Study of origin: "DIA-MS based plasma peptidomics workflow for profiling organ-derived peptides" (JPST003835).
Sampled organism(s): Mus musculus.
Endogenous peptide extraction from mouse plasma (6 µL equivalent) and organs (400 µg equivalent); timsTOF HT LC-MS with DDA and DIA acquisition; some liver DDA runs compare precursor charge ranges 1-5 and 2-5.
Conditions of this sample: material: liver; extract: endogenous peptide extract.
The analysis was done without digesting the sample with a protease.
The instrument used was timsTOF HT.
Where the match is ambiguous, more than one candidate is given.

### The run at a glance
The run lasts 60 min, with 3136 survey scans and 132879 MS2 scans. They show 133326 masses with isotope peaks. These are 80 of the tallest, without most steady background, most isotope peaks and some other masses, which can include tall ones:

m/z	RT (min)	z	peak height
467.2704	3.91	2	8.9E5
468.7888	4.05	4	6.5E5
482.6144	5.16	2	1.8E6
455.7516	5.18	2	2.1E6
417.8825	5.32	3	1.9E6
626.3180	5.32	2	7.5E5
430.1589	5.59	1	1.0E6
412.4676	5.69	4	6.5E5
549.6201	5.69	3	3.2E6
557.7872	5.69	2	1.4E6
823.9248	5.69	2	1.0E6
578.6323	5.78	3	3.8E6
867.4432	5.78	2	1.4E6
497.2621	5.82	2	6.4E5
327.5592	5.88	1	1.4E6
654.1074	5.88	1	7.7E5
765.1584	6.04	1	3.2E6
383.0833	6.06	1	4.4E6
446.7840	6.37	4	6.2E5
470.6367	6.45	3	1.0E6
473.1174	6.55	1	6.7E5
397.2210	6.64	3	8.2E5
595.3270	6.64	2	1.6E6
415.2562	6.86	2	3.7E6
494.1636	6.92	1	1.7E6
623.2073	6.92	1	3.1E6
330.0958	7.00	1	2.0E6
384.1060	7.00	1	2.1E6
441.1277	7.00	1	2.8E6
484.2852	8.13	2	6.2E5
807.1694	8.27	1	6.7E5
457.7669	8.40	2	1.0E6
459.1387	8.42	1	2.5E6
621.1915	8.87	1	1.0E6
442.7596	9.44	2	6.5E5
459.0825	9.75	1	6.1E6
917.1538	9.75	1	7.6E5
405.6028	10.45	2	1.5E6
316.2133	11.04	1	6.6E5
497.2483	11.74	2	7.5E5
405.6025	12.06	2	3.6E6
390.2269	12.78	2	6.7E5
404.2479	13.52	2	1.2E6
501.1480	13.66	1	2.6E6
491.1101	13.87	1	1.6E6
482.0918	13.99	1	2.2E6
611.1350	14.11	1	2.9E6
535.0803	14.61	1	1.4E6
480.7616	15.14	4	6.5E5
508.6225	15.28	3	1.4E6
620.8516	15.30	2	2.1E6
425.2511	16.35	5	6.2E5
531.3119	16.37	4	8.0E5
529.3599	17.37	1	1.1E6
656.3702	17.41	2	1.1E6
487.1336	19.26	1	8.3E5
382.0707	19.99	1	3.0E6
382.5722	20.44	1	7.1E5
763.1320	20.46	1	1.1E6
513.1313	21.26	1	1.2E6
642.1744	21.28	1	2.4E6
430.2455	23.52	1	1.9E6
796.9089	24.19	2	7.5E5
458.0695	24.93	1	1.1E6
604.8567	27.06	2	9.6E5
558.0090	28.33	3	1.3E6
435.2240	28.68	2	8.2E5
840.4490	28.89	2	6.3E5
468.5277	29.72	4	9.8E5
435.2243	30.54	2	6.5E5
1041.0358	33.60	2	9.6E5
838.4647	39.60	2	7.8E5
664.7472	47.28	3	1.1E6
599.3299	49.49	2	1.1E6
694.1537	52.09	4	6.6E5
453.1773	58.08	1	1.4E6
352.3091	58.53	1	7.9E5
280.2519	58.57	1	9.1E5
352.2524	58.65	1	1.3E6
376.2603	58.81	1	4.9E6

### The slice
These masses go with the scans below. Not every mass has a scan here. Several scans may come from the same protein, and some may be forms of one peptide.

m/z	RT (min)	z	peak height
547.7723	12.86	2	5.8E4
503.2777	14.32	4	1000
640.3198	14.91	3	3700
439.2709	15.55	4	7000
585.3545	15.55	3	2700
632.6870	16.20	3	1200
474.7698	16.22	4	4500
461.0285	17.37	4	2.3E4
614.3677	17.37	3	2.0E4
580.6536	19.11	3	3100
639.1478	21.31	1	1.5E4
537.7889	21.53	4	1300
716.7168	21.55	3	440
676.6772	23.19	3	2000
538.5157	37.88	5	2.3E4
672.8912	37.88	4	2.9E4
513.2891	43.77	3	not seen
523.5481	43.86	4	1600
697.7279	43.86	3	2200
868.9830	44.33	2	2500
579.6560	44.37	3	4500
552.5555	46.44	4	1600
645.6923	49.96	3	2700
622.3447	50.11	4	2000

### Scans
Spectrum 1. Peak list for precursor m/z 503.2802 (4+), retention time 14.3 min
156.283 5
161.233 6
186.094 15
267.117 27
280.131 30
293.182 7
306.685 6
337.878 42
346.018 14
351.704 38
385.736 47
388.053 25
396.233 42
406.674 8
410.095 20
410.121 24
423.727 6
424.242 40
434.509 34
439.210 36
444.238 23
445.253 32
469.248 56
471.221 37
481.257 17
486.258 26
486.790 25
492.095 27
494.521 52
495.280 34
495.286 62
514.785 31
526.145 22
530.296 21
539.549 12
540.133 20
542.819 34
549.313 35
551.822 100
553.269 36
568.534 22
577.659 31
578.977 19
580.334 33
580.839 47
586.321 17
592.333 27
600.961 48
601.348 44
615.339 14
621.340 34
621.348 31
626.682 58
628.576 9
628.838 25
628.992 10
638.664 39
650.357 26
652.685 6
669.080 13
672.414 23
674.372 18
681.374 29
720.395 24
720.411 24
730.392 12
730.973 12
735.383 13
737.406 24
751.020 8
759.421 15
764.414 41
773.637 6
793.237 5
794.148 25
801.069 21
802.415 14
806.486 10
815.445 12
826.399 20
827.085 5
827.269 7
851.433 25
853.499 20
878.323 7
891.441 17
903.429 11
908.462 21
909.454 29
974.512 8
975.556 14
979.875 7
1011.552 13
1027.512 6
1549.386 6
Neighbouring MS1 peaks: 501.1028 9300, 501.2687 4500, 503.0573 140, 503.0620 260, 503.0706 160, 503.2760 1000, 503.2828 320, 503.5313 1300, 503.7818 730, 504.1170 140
Matched peaks: y(2)+ +FN (280.131), y(4)+ +RL (549.313), y(5)+ +T (650.357), y(6)+ +N (764.414), y(7)+ +S (851.433), y(8)+ +G (908.462), b(6)+ (720.411), b(9)++ +PAT (495.280), b(10)++ +L (551.822), b(11)++ +G (580.334), b(16)+++ (577.659), b(17)+++ +F (626.682), y(8)-NH3+ (891.441), b(6)-H2O++ (351.704), b(10)-H2O++ (542.819), b(12)-NH3++ (615.339), b(11)++ 13C (580.839)
Leading candidate: RYSGKKPATLGSNTRLFN
Probability correct: 99%
From: UDP-glucuronosyltransferase 2A3 (Ugt2a3, Q8BWQ1)

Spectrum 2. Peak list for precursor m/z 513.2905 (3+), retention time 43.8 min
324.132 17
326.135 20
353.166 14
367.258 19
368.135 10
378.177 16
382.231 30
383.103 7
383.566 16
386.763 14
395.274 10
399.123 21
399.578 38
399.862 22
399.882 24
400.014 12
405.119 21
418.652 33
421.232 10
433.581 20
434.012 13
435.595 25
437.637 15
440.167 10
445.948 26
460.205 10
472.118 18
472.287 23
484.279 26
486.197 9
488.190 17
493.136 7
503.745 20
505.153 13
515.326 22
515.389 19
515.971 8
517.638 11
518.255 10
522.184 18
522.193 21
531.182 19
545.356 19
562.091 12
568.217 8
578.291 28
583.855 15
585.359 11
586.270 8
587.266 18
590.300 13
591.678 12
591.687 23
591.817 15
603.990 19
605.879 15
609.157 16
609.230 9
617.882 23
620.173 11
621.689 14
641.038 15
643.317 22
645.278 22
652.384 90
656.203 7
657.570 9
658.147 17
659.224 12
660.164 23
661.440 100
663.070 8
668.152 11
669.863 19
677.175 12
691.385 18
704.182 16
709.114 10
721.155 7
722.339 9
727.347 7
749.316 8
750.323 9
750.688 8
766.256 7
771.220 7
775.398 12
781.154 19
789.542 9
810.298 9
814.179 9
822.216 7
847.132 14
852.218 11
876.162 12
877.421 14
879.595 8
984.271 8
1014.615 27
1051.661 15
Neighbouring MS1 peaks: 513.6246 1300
Matched peaks: y(5)+ (661.440), y(6)+ +K (789.542), y(6)++ (395.274), y(8)+ +VY (1051.661), y(9)++ +D (583.855), y(10)++ +H (652.384), y(11)+++ +F (484.279), b(5)+ (586.270), b(6)+ +Y (749.316), b(7)+ +K (877.421), y(6)-NH3++ (386.763), b(8)-H2O++ (503.745)
Leading candidate: SFHDVYKFIRLL
Probability correct: 99%
From: Kynureninase (Kynu, Q9CXF0)

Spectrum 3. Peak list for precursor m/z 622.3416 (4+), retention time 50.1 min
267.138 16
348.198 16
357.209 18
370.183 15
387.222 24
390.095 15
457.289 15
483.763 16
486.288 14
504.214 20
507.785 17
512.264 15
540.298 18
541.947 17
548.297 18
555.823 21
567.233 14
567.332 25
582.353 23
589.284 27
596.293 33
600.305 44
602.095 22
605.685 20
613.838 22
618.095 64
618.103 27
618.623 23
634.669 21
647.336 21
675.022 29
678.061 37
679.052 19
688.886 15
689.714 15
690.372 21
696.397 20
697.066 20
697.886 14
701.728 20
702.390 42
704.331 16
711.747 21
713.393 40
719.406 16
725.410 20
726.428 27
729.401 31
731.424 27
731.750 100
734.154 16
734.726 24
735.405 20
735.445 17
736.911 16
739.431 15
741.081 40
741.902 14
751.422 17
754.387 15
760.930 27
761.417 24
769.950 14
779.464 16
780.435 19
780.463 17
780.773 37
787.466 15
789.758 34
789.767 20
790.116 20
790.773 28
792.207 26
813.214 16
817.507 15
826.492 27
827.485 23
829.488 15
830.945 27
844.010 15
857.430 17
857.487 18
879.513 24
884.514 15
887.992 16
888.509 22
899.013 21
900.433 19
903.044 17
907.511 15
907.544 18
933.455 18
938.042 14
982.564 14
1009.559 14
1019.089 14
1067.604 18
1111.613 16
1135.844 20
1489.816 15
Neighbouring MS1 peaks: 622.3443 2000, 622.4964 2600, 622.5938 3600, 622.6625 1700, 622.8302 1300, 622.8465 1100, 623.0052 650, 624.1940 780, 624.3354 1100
Matched peaks: y(2)+ +FT (267.138), y(13)++ (736.911), y(15)++ +TS (830.945), b(5)+ (600.305), b(6)+ +L (713.393), b(7)+ +L (826.492), b(9)++ +TS (507.785), b(13)++ (735.445), b(16)++ +SKE (907.511), b(21)+++ (789.767), y(3)-H2O+ (348.198), b(13)-H2O++ (726.428), b(14)-H2O++ (769.950), b(16)-NH3++ (899.013), p-NH3++++ (618.095)
Leading candidate: LRSQDLLTSLTKLSKEYGSVFT
Probability correct: 85%
From: Cytochrome P450 2F2 (Cyp2f2, P33267)

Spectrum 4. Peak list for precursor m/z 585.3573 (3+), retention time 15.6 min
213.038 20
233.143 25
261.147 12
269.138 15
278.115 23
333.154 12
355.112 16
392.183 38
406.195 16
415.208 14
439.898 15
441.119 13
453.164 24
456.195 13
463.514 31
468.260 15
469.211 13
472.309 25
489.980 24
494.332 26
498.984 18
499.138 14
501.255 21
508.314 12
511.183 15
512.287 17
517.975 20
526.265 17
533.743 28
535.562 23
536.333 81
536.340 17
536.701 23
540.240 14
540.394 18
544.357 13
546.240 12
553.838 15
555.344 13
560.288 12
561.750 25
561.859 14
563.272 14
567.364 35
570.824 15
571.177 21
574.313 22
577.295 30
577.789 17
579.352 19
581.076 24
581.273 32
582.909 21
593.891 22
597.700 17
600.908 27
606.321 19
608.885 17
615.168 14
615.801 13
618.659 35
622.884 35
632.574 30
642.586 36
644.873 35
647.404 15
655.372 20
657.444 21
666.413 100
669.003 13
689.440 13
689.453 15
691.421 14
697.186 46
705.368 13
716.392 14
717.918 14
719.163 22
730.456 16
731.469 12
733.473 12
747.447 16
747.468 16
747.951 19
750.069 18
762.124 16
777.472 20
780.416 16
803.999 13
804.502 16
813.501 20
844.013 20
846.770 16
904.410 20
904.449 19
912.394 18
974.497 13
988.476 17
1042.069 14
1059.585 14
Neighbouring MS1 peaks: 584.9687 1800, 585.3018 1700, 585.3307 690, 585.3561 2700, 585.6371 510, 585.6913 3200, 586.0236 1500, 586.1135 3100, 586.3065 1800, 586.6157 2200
Matched peaks: y(2)+ +LE (261.147), y(9)++ (567.364), y(11)++ +PT (666.413), y(12)++ +K (730.456), y(13)+++ +F (536.333), b(12)++ (747.468), b(13)++ +L (803.999), y(10)-H2O++ (608.885), p-H2O+++ (579.352), b(13)++ 13C (804.502)
Leading candidate: FFKPTPKRHKILLE
Probability correct: 90%
From: Kynureninase (Kynu, Q9CXF0)

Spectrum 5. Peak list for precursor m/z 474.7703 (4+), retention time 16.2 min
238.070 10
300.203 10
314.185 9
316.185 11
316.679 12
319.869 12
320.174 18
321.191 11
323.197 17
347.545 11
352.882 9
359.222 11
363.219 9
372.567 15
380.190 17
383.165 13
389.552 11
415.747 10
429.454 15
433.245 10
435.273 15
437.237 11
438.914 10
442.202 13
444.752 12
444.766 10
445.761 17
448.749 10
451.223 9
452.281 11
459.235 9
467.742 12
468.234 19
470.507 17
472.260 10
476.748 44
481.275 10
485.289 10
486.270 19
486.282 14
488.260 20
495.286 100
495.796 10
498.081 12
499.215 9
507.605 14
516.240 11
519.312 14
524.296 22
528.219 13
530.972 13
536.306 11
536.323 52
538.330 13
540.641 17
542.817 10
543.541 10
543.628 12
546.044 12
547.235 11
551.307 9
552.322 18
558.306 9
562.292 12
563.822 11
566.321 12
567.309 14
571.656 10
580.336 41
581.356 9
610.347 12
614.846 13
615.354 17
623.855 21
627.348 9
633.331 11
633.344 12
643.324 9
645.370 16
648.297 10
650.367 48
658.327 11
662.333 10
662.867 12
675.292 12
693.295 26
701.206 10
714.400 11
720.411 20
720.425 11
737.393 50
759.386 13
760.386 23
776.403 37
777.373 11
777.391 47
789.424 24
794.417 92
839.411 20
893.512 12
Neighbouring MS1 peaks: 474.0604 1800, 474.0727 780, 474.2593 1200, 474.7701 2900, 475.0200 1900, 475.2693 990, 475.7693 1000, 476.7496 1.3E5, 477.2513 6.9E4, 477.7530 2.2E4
Relative to scan 1, the neutral mass is about 114.04 Da lighter. The peaks in common include that scan's b(6)+, b(9)++ and b(11)++. Shifted by that mass: scan 1's y(4)+ to 435.273 (y(3)+ here), y(5)+ to 536.323 (y(4)+ here), y(6)+ to 650.367 (y(5)+ here), y(7)+ to 737.393 (y(6)+ here), y(8)+ to 794.417 (y(7)+ here).
Matched peaks: y(3)+ +RLF (435.273), y(4)+ +T (536.323), y(5)+ +N (650.367), y(6)+ +S (737.393), y(7)+ +G (794.417), b(2)+ +RY (320.174), b(6)+ (720.411), b(8)++ +PA (444.752), b(9)++ +T (495.286), b(11)++ +LG (580.336), b(12)++ +S (623.855), y(5)-NH3+ (633.331), y(5)-H2O++ (316.679), y(7)-H2O+ (776.403), y(7)-NH3+ (777.391), b(9)-H2O++ (486.270), b(10)-H2O++ (542.817), b(12)-H2O++ (614.846), p-NH3++++ (470.507), internal SNTR (459.235), internal NTRL (485.289)
Leading candidate: RYSGKKPATLGSNTRLF
Probability correct: 99%
From: UDP-glucuronosyltransferase 2A3 (Ugt2a3, Q8BWQ1)

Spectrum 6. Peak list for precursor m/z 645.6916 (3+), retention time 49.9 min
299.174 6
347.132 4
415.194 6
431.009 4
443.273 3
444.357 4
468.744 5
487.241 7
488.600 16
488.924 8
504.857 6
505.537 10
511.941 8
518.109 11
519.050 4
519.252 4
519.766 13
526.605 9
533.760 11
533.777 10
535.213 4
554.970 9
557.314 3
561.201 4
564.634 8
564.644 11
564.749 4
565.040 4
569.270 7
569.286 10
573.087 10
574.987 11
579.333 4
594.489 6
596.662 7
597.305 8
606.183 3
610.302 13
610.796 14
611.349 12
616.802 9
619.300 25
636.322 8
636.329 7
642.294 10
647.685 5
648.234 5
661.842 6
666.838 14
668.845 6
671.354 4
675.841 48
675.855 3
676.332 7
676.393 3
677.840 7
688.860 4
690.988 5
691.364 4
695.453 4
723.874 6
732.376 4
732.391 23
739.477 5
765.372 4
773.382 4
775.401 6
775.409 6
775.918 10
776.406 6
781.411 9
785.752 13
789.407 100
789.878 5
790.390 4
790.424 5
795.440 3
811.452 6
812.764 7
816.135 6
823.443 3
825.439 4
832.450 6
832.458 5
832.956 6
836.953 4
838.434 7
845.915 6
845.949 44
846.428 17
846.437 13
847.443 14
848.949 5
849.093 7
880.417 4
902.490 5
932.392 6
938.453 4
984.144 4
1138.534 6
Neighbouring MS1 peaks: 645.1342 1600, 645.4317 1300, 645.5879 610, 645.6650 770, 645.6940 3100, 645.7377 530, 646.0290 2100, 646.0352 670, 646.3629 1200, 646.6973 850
Matched peaks: b(5)+ (579.333), b(8)+ +DAD (880.417), b(12)++ (619.300), b(13)++ +L (675.841), b(14)++ +L (732.391), b(15)++ +N (789.407), b(16)++ +L (845.949), b(17)++ +L (902.490), b(12)-H2O++ (610.302), b(12)-NH3++ (610.796), b(13)-H2O++ (666.838), b(14)-NH3++ (723.874), b(16)-H2O++ (836.953)
Leading candidate: ATLRHDADGQATLLNLLL
Probability correct: 99%
From: 26S proteasome non-ATPase regulatory subunit 3 (Psmd3, P14685)

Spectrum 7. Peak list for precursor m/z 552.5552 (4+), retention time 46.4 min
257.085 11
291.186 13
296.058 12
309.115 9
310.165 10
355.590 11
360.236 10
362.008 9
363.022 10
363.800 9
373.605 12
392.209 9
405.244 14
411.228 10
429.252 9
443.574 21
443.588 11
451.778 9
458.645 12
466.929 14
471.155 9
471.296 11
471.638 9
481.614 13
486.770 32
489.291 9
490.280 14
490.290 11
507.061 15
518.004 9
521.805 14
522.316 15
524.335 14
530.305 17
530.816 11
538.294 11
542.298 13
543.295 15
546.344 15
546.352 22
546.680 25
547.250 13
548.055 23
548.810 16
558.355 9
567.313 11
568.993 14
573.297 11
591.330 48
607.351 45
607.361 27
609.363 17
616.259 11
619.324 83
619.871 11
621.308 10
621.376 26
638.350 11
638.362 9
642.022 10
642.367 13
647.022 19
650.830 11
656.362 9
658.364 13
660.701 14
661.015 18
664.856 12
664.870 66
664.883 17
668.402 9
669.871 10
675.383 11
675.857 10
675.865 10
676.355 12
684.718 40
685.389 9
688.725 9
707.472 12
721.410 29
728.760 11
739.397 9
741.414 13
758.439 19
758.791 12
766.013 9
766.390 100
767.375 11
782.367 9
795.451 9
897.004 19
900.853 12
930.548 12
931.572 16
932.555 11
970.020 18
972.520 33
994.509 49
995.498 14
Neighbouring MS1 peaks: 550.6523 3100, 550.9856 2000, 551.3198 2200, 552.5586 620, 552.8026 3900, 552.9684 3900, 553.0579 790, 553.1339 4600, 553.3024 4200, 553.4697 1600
Matched peaks: y(6)+ (758.439), y(7)++ +V (429.252), y(8)+ +D (972.520), y(8)++ (486.770), y(10)++ +KL (607.361), y(10)+++ (405.244), y(11)++ +D (664.870), y(11)+++ (443.588), y(12)++ +L (721.410), y(13)+++ +F (530.305), y(16)+++ +VYE (660.701), b(4)+ (490.280), b(5)+ +E (619.324), b(5)++ (310.165), b(6)+ +F (766.390), b(8)+ +LD (994.509), b(11)++ +KLD (675.857), b(14)+++ +VVR (568.993), b(16)++ +SF (970.020), b(16)+++ (647.022), b(17)+++ +L (684.718), y(6)-NH3+ (741.414), y(11)-NH3++ (656.362), a(5)+ (591.330), p-H2O++++ (548.055), b(11)++ 13C (676.355)
Leading candidate: ARVYEFLDKLDVVRSFLH
Probability correct: 99%
From: 26S proteasome non-ATPase regulatory subunit 3 (Psmd3, P14685)

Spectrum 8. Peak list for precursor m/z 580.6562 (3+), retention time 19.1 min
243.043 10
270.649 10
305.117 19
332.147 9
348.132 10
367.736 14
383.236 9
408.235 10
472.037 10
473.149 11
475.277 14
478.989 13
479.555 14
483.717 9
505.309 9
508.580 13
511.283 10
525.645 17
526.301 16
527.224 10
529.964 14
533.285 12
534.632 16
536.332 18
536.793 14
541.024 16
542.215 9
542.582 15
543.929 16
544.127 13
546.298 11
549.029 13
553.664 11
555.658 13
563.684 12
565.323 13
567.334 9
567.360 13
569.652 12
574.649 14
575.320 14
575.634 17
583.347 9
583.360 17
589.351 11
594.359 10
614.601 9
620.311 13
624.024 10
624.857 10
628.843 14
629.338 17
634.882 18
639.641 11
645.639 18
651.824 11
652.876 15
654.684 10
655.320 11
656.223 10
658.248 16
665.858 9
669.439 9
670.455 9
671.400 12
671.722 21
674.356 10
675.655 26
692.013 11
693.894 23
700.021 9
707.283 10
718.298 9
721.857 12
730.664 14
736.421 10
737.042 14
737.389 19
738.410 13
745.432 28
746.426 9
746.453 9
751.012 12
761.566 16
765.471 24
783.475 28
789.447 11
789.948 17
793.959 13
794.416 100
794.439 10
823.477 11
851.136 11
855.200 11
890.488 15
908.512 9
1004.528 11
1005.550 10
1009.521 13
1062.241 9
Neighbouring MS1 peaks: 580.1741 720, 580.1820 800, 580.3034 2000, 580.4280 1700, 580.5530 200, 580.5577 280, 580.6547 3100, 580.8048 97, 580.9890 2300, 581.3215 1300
Matched peaks: y(6)+ (737.389), y(7)+ +G (794.416), y(12)++ (652.876), y(14)++ +GK (745.432), y(15)+++ +S (526.301), y(8)-NH3+ (890.488), y(14)-H2O++ (736.421), b(5)-H2O+ (546.298), b(11)-H2O++ (536.793), p-H2O+++ (574.649)
Leading candidate: YSGKKPATLGSNTRLF
Probability correct: 90%
From: UDP-glucuronosyltransferase 2A3 (Ugt2a3, Q8BWQ1)

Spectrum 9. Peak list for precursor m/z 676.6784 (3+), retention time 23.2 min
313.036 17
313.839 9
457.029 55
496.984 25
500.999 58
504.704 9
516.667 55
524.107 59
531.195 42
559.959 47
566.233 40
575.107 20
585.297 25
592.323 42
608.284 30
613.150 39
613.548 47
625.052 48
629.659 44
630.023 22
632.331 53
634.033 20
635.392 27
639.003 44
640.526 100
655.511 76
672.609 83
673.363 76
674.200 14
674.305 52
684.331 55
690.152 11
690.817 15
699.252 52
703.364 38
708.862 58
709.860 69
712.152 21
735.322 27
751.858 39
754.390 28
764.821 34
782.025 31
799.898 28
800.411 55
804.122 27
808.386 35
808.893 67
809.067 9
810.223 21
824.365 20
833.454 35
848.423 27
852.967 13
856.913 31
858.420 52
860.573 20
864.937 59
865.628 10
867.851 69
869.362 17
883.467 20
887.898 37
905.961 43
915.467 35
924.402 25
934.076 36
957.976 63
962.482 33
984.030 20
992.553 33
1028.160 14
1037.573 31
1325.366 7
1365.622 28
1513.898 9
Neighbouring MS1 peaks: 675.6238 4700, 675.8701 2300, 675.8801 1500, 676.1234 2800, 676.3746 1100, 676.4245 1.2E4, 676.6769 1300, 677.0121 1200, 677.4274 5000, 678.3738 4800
Matched peaks: y(16)++ (864.937), y(18)++ +SV (957.976), b(9)+ (924.402), b(13)+ (1365.622), b(15)++ +HL (808.386), b(16)++ +P (856.913), b(13)-H2O++ (674.305), b(15)++ 13C (808.893)
Leading candidate: [Acetyl]-ASVSTHGNQEKSPHLPPLS
Probability correct: 90%
From: OCIA domain-containing protein 2 (Ociad2, Q9D8W7)

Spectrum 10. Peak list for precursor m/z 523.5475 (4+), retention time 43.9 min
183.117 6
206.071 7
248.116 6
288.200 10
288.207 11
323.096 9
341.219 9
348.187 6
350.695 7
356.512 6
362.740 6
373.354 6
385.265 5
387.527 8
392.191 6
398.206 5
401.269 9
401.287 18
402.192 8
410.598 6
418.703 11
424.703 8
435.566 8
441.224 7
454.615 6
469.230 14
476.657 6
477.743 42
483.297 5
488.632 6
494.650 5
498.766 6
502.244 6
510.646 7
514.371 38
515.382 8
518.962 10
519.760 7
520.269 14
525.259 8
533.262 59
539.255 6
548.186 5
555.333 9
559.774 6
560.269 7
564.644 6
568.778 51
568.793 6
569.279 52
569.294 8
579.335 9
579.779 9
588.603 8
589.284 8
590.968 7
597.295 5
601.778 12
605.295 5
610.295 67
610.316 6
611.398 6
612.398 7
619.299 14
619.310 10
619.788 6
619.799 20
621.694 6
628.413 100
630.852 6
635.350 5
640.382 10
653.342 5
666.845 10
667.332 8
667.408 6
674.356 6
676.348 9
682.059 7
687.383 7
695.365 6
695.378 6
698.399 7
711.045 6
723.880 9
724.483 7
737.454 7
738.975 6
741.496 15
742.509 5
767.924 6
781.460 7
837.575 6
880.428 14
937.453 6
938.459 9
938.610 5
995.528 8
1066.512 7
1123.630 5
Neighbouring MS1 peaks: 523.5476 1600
Relative to scan 6, this peptide measures about 156.11 Da heavier. Shared peaks include scan 6's b(5)+, b(8)+ and b(12)++.
Matched peaks: y(2)+ +LR (288.200), y(3)+ +L (401.287), y(4)+ +L (514.371), y(5)+ +N (628.413), y(6)+ +L (741.496), b(5)+ (579.335), b(8)+ +DAD (880.428), b(9)+ +G (937.453), b(9)++ (469.230), b(10)++ +Q (533.262), b(11)++ +A (568.778), b(12)++ +T (619.299), y(6)-NH3++ (362.740), y(8)-NH3+ (938.610), b(6)-H2O+ (676.348), b(11)-H2O++ (559.774), b(11)-NH3++ (560.269), b(12)-H2O++ (610.295), b(13)-H2O++ (666.845), b(13)-NH3++ (667.332), b(14)-NH3++ (723.880), internal LLN (341.219), b(11)++ 13C (569.279), b(12)++ 13C (619.799)
Leading candidate: ATLRHDADGQATLLNLLLR
Probability correct: 99%
From: 26S proteasome non-ATPase regulatory subunit 3 (Psmd3, P14685)

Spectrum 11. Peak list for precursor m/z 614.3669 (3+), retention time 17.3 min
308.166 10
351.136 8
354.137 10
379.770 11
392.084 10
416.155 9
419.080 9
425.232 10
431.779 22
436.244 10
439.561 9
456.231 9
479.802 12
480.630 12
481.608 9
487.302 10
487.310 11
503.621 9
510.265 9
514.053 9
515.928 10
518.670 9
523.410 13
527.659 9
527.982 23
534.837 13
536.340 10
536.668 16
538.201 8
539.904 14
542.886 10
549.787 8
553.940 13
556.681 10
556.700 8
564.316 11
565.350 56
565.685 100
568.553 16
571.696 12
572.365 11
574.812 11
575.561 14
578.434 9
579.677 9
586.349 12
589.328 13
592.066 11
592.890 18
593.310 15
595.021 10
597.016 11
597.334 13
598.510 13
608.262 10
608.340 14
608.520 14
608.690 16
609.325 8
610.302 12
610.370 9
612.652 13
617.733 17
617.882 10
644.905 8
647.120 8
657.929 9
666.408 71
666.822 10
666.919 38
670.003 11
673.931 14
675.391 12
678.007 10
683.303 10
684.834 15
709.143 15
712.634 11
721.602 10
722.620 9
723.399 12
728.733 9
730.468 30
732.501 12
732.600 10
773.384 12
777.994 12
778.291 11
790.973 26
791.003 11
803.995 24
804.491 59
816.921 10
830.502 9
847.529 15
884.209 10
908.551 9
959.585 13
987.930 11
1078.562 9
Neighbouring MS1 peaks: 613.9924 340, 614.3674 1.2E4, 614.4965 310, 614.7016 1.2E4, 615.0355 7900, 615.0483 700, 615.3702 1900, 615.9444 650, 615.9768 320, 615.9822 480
Relative to scan 4, this peptide measures about 87.03 Da heavier. Shared peaks include that scan's y(11)++ and y(12)++. Shifted by that mass, divided by the ion's charge: that scan's b(12)++ to 790.973 (b(13)++ here), b(13)++ to 847.529 (b(14)++ here).
Matched peaks: y(4)+ (487.310), y(7)+ +RHK (908.551), y(10)++ +TPK (617.882), y(11)++ +P (666.408), y(12)++ +K (730.468), y(13)++ +F (803.995), b(4)+ (510.265), b(13)++ (790.973), b(14)++ +L (847.529), p-NH3+++ (608.690)
Leading candidate: SFFKPTPKRHKILLE
Probability correct: 99%
From: Kynureninase (Kynu, Q9CXF0)

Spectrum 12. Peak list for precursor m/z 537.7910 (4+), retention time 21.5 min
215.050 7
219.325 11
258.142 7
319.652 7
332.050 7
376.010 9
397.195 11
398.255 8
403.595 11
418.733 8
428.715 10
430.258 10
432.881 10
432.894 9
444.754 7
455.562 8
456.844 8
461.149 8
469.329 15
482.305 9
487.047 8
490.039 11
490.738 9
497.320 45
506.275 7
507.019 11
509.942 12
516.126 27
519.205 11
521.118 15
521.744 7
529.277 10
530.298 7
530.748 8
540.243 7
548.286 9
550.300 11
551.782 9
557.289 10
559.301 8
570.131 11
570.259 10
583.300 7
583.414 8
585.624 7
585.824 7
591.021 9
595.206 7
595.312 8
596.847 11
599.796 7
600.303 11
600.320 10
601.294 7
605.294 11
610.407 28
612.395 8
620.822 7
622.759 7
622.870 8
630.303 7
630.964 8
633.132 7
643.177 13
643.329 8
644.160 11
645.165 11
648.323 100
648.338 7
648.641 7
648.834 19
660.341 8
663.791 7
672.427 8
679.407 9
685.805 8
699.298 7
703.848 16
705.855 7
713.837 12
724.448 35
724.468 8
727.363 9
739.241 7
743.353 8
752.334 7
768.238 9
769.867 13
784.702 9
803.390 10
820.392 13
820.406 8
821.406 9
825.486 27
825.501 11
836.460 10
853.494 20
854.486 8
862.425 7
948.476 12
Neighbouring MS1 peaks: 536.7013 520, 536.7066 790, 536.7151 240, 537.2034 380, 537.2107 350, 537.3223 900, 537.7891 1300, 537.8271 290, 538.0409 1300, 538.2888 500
Matched peaks: y(4)+ (506.275), y(7)+ +ENA (820.392), y(8)+ +K (948.476), y(10)++ +SY (599.796), y(11)++ +P (648.323), y(13)++ +NE (769.867), b(4)+ (398.255), b(5)+ +V (497.320), b(6)+ +I (610.407), b(7)+ +N (724.448), b(8)+ +E (853.494), b(15)+++ (548.286), y(5)-H2O+ (559.301), y(12)-H2O++ (703.848), b(8)-NH3+ (836.460), b(8)-NH3++ (418.733), internal PSYKE (605.294), y(10)++ 13C (600.303)
Leading candidate: AVRAVINEPSYKENAMRLS
Probability correct: 99%
From: UDP-glucuronosyltransferase 2A3 (Ugt2a3, Q8BWQ1)

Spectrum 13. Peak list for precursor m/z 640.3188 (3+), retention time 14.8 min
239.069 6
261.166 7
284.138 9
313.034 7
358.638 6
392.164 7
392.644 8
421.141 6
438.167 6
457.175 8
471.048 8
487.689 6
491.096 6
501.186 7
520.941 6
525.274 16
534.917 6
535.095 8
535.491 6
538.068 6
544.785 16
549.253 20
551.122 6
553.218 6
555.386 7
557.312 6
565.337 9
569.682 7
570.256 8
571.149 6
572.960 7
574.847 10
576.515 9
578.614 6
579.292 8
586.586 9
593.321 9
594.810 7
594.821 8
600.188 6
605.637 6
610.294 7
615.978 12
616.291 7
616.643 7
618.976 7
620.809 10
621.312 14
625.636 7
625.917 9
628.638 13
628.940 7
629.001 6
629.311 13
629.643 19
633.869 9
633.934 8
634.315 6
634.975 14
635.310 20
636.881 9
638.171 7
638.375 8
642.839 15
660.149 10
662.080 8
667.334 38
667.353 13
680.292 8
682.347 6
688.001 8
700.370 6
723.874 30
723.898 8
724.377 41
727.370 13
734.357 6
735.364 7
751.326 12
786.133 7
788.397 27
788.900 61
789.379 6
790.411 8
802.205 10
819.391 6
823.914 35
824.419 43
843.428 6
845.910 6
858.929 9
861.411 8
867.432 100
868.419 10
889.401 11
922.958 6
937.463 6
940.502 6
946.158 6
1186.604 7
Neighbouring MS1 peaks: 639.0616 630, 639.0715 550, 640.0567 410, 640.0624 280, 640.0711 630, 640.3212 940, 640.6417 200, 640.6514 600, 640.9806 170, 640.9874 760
Matched peaks: y(3)+ +AGH (284.138), y(5)+ +HQ (549.253), y(6)+ +M (680.292), y(7)+ +A (751.326), y(11)+ (1186.604), y(12)++ +F (667.334), y(13)++ +L (723.874), y(14)++ +E (788.397), y(15)++ +A (823.914), y(16)++ +S (867.432), y(17)+++ +Q (621.312), y(17)-NH3++ (922.958), p-H2O+++ (634.315), y(13)++ 13C (724.377), y(15)++ 13C (824.419)
Leading candidate: GQSAELFVAKHAMHQAGH
Probability correct: 99%
From: U3 small nucleolar RNA-associated protein 6 homolog (Utp6, Q8VCY6)

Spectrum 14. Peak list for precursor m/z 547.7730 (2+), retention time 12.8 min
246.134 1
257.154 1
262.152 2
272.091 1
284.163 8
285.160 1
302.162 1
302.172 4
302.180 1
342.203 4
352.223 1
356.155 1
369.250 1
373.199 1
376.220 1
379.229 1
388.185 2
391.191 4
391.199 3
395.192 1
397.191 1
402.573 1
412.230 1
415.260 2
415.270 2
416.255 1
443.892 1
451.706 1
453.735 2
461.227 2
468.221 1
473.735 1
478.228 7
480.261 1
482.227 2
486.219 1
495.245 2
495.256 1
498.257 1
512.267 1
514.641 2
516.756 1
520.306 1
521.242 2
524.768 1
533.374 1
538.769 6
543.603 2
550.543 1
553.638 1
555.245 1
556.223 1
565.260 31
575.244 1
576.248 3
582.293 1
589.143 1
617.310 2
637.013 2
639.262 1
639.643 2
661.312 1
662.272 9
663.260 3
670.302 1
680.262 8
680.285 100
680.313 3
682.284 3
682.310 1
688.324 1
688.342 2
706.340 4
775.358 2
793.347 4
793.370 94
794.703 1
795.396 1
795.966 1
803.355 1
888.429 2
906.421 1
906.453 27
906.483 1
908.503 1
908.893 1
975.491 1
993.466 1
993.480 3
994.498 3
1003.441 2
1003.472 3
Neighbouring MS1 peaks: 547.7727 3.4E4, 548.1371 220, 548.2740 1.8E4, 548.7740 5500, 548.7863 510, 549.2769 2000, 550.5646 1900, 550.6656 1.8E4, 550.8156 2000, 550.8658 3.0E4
Matched peaks: y(2)+ +RS (262.152), y(3)+ +E (391.191), y(4)+ +S (478.228), y(5)+ +S (565.260), y(6)+ +D (680.285), y(7)+ +L (793.370), y(7)++ (397.191), y(8)+ +I (906.453), y(8)++ (453.735), y(9)+ +S (993.480), b(3)+ +TSI (302.172), b(4)+ +L (415.260), b(6)+ +DS (617.310), b(9)++ +SER (495.245), y(6)-H2O+ (662.272), y(6)-NH3+ (663.260), y(7)-H2O+ (775.358), y(7)-H2O++ (388.185), y(8)-H2O+ (888.429), y(9)-H2O+ (975.491), b(3)-H2O+ (284.163), b(5)-H2O+ (512.267), p-H2O++ (538.769), internal ILD (342.203)
Leading candidate: TSILDSSERS
Probability correct: 99%
From: Kynureninase (Kynu, Q9CXF0)

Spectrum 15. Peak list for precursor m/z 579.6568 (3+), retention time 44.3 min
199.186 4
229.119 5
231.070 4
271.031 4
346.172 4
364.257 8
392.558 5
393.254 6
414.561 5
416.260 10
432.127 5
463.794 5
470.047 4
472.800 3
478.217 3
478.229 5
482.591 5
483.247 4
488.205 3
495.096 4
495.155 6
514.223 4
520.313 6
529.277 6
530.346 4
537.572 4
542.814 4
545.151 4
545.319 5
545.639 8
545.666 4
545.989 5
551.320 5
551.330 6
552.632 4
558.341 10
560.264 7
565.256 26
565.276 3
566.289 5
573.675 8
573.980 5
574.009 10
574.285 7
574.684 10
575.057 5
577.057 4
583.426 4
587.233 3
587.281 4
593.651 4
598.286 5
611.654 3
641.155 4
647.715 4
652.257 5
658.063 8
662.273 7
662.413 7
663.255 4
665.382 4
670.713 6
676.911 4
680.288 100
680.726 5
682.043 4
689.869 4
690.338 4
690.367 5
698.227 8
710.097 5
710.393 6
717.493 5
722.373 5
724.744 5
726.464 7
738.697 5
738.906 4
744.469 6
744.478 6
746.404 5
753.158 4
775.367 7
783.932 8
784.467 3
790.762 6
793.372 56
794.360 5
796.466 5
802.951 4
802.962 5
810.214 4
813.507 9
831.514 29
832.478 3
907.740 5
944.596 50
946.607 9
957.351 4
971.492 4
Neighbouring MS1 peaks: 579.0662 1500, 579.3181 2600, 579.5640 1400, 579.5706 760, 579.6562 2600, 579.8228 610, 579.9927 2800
Against scan 14, the neutral mass is about 642.42 Da heavier. The peaks in common include scan 14's y(4)+, y(5)+, y(6)+ and y(7)+. Moved by the same mass: scan 14's b(3)+ to 944.596 (b(8)+ here).
Matched peaks: y(4)+ (478.229), y(5)+ +S (565.256), y(6)+ +D (680.288), y(7)+ +L (793.372), y(13)++ (738.906), b(4)+ (530.346), b(6)+ +LT (744.478), b(7)+ +S (831.514), b(7)++ (416.260), b(8)+ +I (944.596), b(8)++ (472.800), y(6)-H2O+ (662.273), y(6)-NH3+ (663.255), y(7)-H2O+ (775.367), b(6)-H2O+ (726.464), b(7)-H2O+ (813.507), b(8)-H2O++ (463.794), b(12)-NH3++ (665.382), p-NH3+++ (573.980), internal LD (229.119)
Leading candidate: FIRLLTSILDSSERS
Probability correct: 99%
From: Kynureninase (Kynu, Q9CXF0)

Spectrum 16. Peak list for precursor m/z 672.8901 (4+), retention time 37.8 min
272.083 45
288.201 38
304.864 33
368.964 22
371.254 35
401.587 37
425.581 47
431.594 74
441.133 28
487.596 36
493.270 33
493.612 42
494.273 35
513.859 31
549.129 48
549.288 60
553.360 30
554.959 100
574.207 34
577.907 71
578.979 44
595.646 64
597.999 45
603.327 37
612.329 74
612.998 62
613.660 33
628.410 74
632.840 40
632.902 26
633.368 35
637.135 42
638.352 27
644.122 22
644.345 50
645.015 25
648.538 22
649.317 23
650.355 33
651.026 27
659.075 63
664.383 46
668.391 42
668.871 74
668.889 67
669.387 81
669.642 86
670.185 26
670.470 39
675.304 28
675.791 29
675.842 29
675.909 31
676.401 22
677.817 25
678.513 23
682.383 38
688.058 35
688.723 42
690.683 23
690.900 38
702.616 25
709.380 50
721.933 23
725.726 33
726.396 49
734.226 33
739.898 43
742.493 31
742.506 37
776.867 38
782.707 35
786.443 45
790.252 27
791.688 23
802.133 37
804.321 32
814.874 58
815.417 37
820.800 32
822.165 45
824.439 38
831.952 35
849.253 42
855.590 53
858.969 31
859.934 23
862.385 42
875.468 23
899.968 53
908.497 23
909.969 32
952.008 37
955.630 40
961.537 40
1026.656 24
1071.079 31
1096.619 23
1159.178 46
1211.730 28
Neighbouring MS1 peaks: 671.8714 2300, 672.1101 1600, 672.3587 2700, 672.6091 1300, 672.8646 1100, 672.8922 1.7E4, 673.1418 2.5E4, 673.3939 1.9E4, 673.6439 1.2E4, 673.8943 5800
Relative to scan 10, the neutral mass is about 597.37 Da heavier. The peaks in common include scan 10's y(2)+ and y(5)+. Shifted by that mass, divided by the ion's charge: that scan's b(10)++ to 831.952 (b(15)++ here).
Matched peaks: y(2)+ +LR (288.201), y(5)+ +NLL (628.410), y(6)++ +L (371.254), y(8)+ +TL (955.630), y(9)+ +A (1026.656), y(11)+ +GQ (1211.730), y(20)++ (1096.619), b(13)+++ (493.270), b(15)++ +GQ (831.952), b(15)+++ (554.959), b(17)+++ +AT (612.329), b(20)+++ +LLN (725.726), y(13)-NH3++ (690.900), p-H2O++++ (668.391)
Leading candidate: ARLRTATLRHDADGQATLLNLLLR
Probability correct: 90%
From: 26S proteasome non-ATPase regulatory subunit 3 (Psmd3, P14685)

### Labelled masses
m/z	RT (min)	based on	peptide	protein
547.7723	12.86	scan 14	TSILDSSERS	Kynu
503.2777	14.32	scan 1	RYSGKKPATLGSNTRLFN	Ugt2a3
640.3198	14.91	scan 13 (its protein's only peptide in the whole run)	GQSAELFVAKHAMHQAGH	Utp6 (rests on one peptide)
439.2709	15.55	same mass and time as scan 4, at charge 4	FFKPTPKRHKILLE	Kynu
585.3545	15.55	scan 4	FFKPTPKRHKILLE	Kynu
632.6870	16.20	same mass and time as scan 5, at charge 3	RYSGKKPATLGSNTRLF	Ugt2a3
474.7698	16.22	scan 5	RYSGKKPATLGSNTRLF	Ugt2a3
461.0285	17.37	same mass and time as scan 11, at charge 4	SFFKPTPKRHKILLE	Kynu
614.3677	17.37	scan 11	SFFKPTPKRHKILLE	Kynu
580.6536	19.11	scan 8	YSGKKPATLGSNTRLF	Ugt2a3
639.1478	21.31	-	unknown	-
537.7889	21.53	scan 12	AVRAVINEPSYKENAMRLS	Ugt2a3
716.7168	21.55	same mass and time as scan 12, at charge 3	AVRAVINEPSYKENAMRLS	Ugt2a3
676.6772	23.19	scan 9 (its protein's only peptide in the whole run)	[Acetyl]-ASVSTHGNQEKSPHLPPLS	Ociad2 (rests on one peptide)
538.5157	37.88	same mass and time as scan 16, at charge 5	ARLRTATLRHDADGQATLLNLLLR	Psmd3
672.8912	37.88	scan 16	ARLRTATLRHDADGQATLLNLLLR	Psmd3
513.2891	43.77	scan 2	SFHDVYKFIRLL	Kynu
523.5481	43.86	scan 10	ATLRHDADGQATLLNLLLR	Psmd3
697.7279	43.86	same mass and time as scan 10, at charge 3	ATLRHDADGQATLLNLLLR	Psmd3
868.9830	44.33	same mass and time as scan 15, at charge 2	FIRLLTSILDSSERS	Kynu
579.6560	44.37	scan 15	FIRLLTSILDSSERS	Kynu
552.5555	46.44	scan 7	ARVYEFLDKLDVVRSFLH	Psmd3
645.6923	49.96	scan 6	ATLRHDADGQATLLNLLL	Psmd3
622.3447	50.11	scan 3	LRSQDLLTSLTKLSKEYGSVFT	Cyp2f2

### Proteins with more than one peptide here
- Scans 1, 5, 8 and 12: 4 peptides of UDP-glucuronosyltransferase 2A3 (Ugt2a3, Q8BWQ1). These scans cover residues 338-355 and 428-446 of its 534 residues.
- Scans 2, 4, 11, 14 and 15: 5 peptides of Kynureninase (Kynu, Q9CXF0). These scans cover residues 147-161 and 443-464 of its 464 residues.
- Scans 6, 7, 10 and 16: 4 peptides of 26S proteasome non-ATPase regulatory subunit 3 (Psmd3, P14685). These scans cover residues 211-252 of its 530 residues.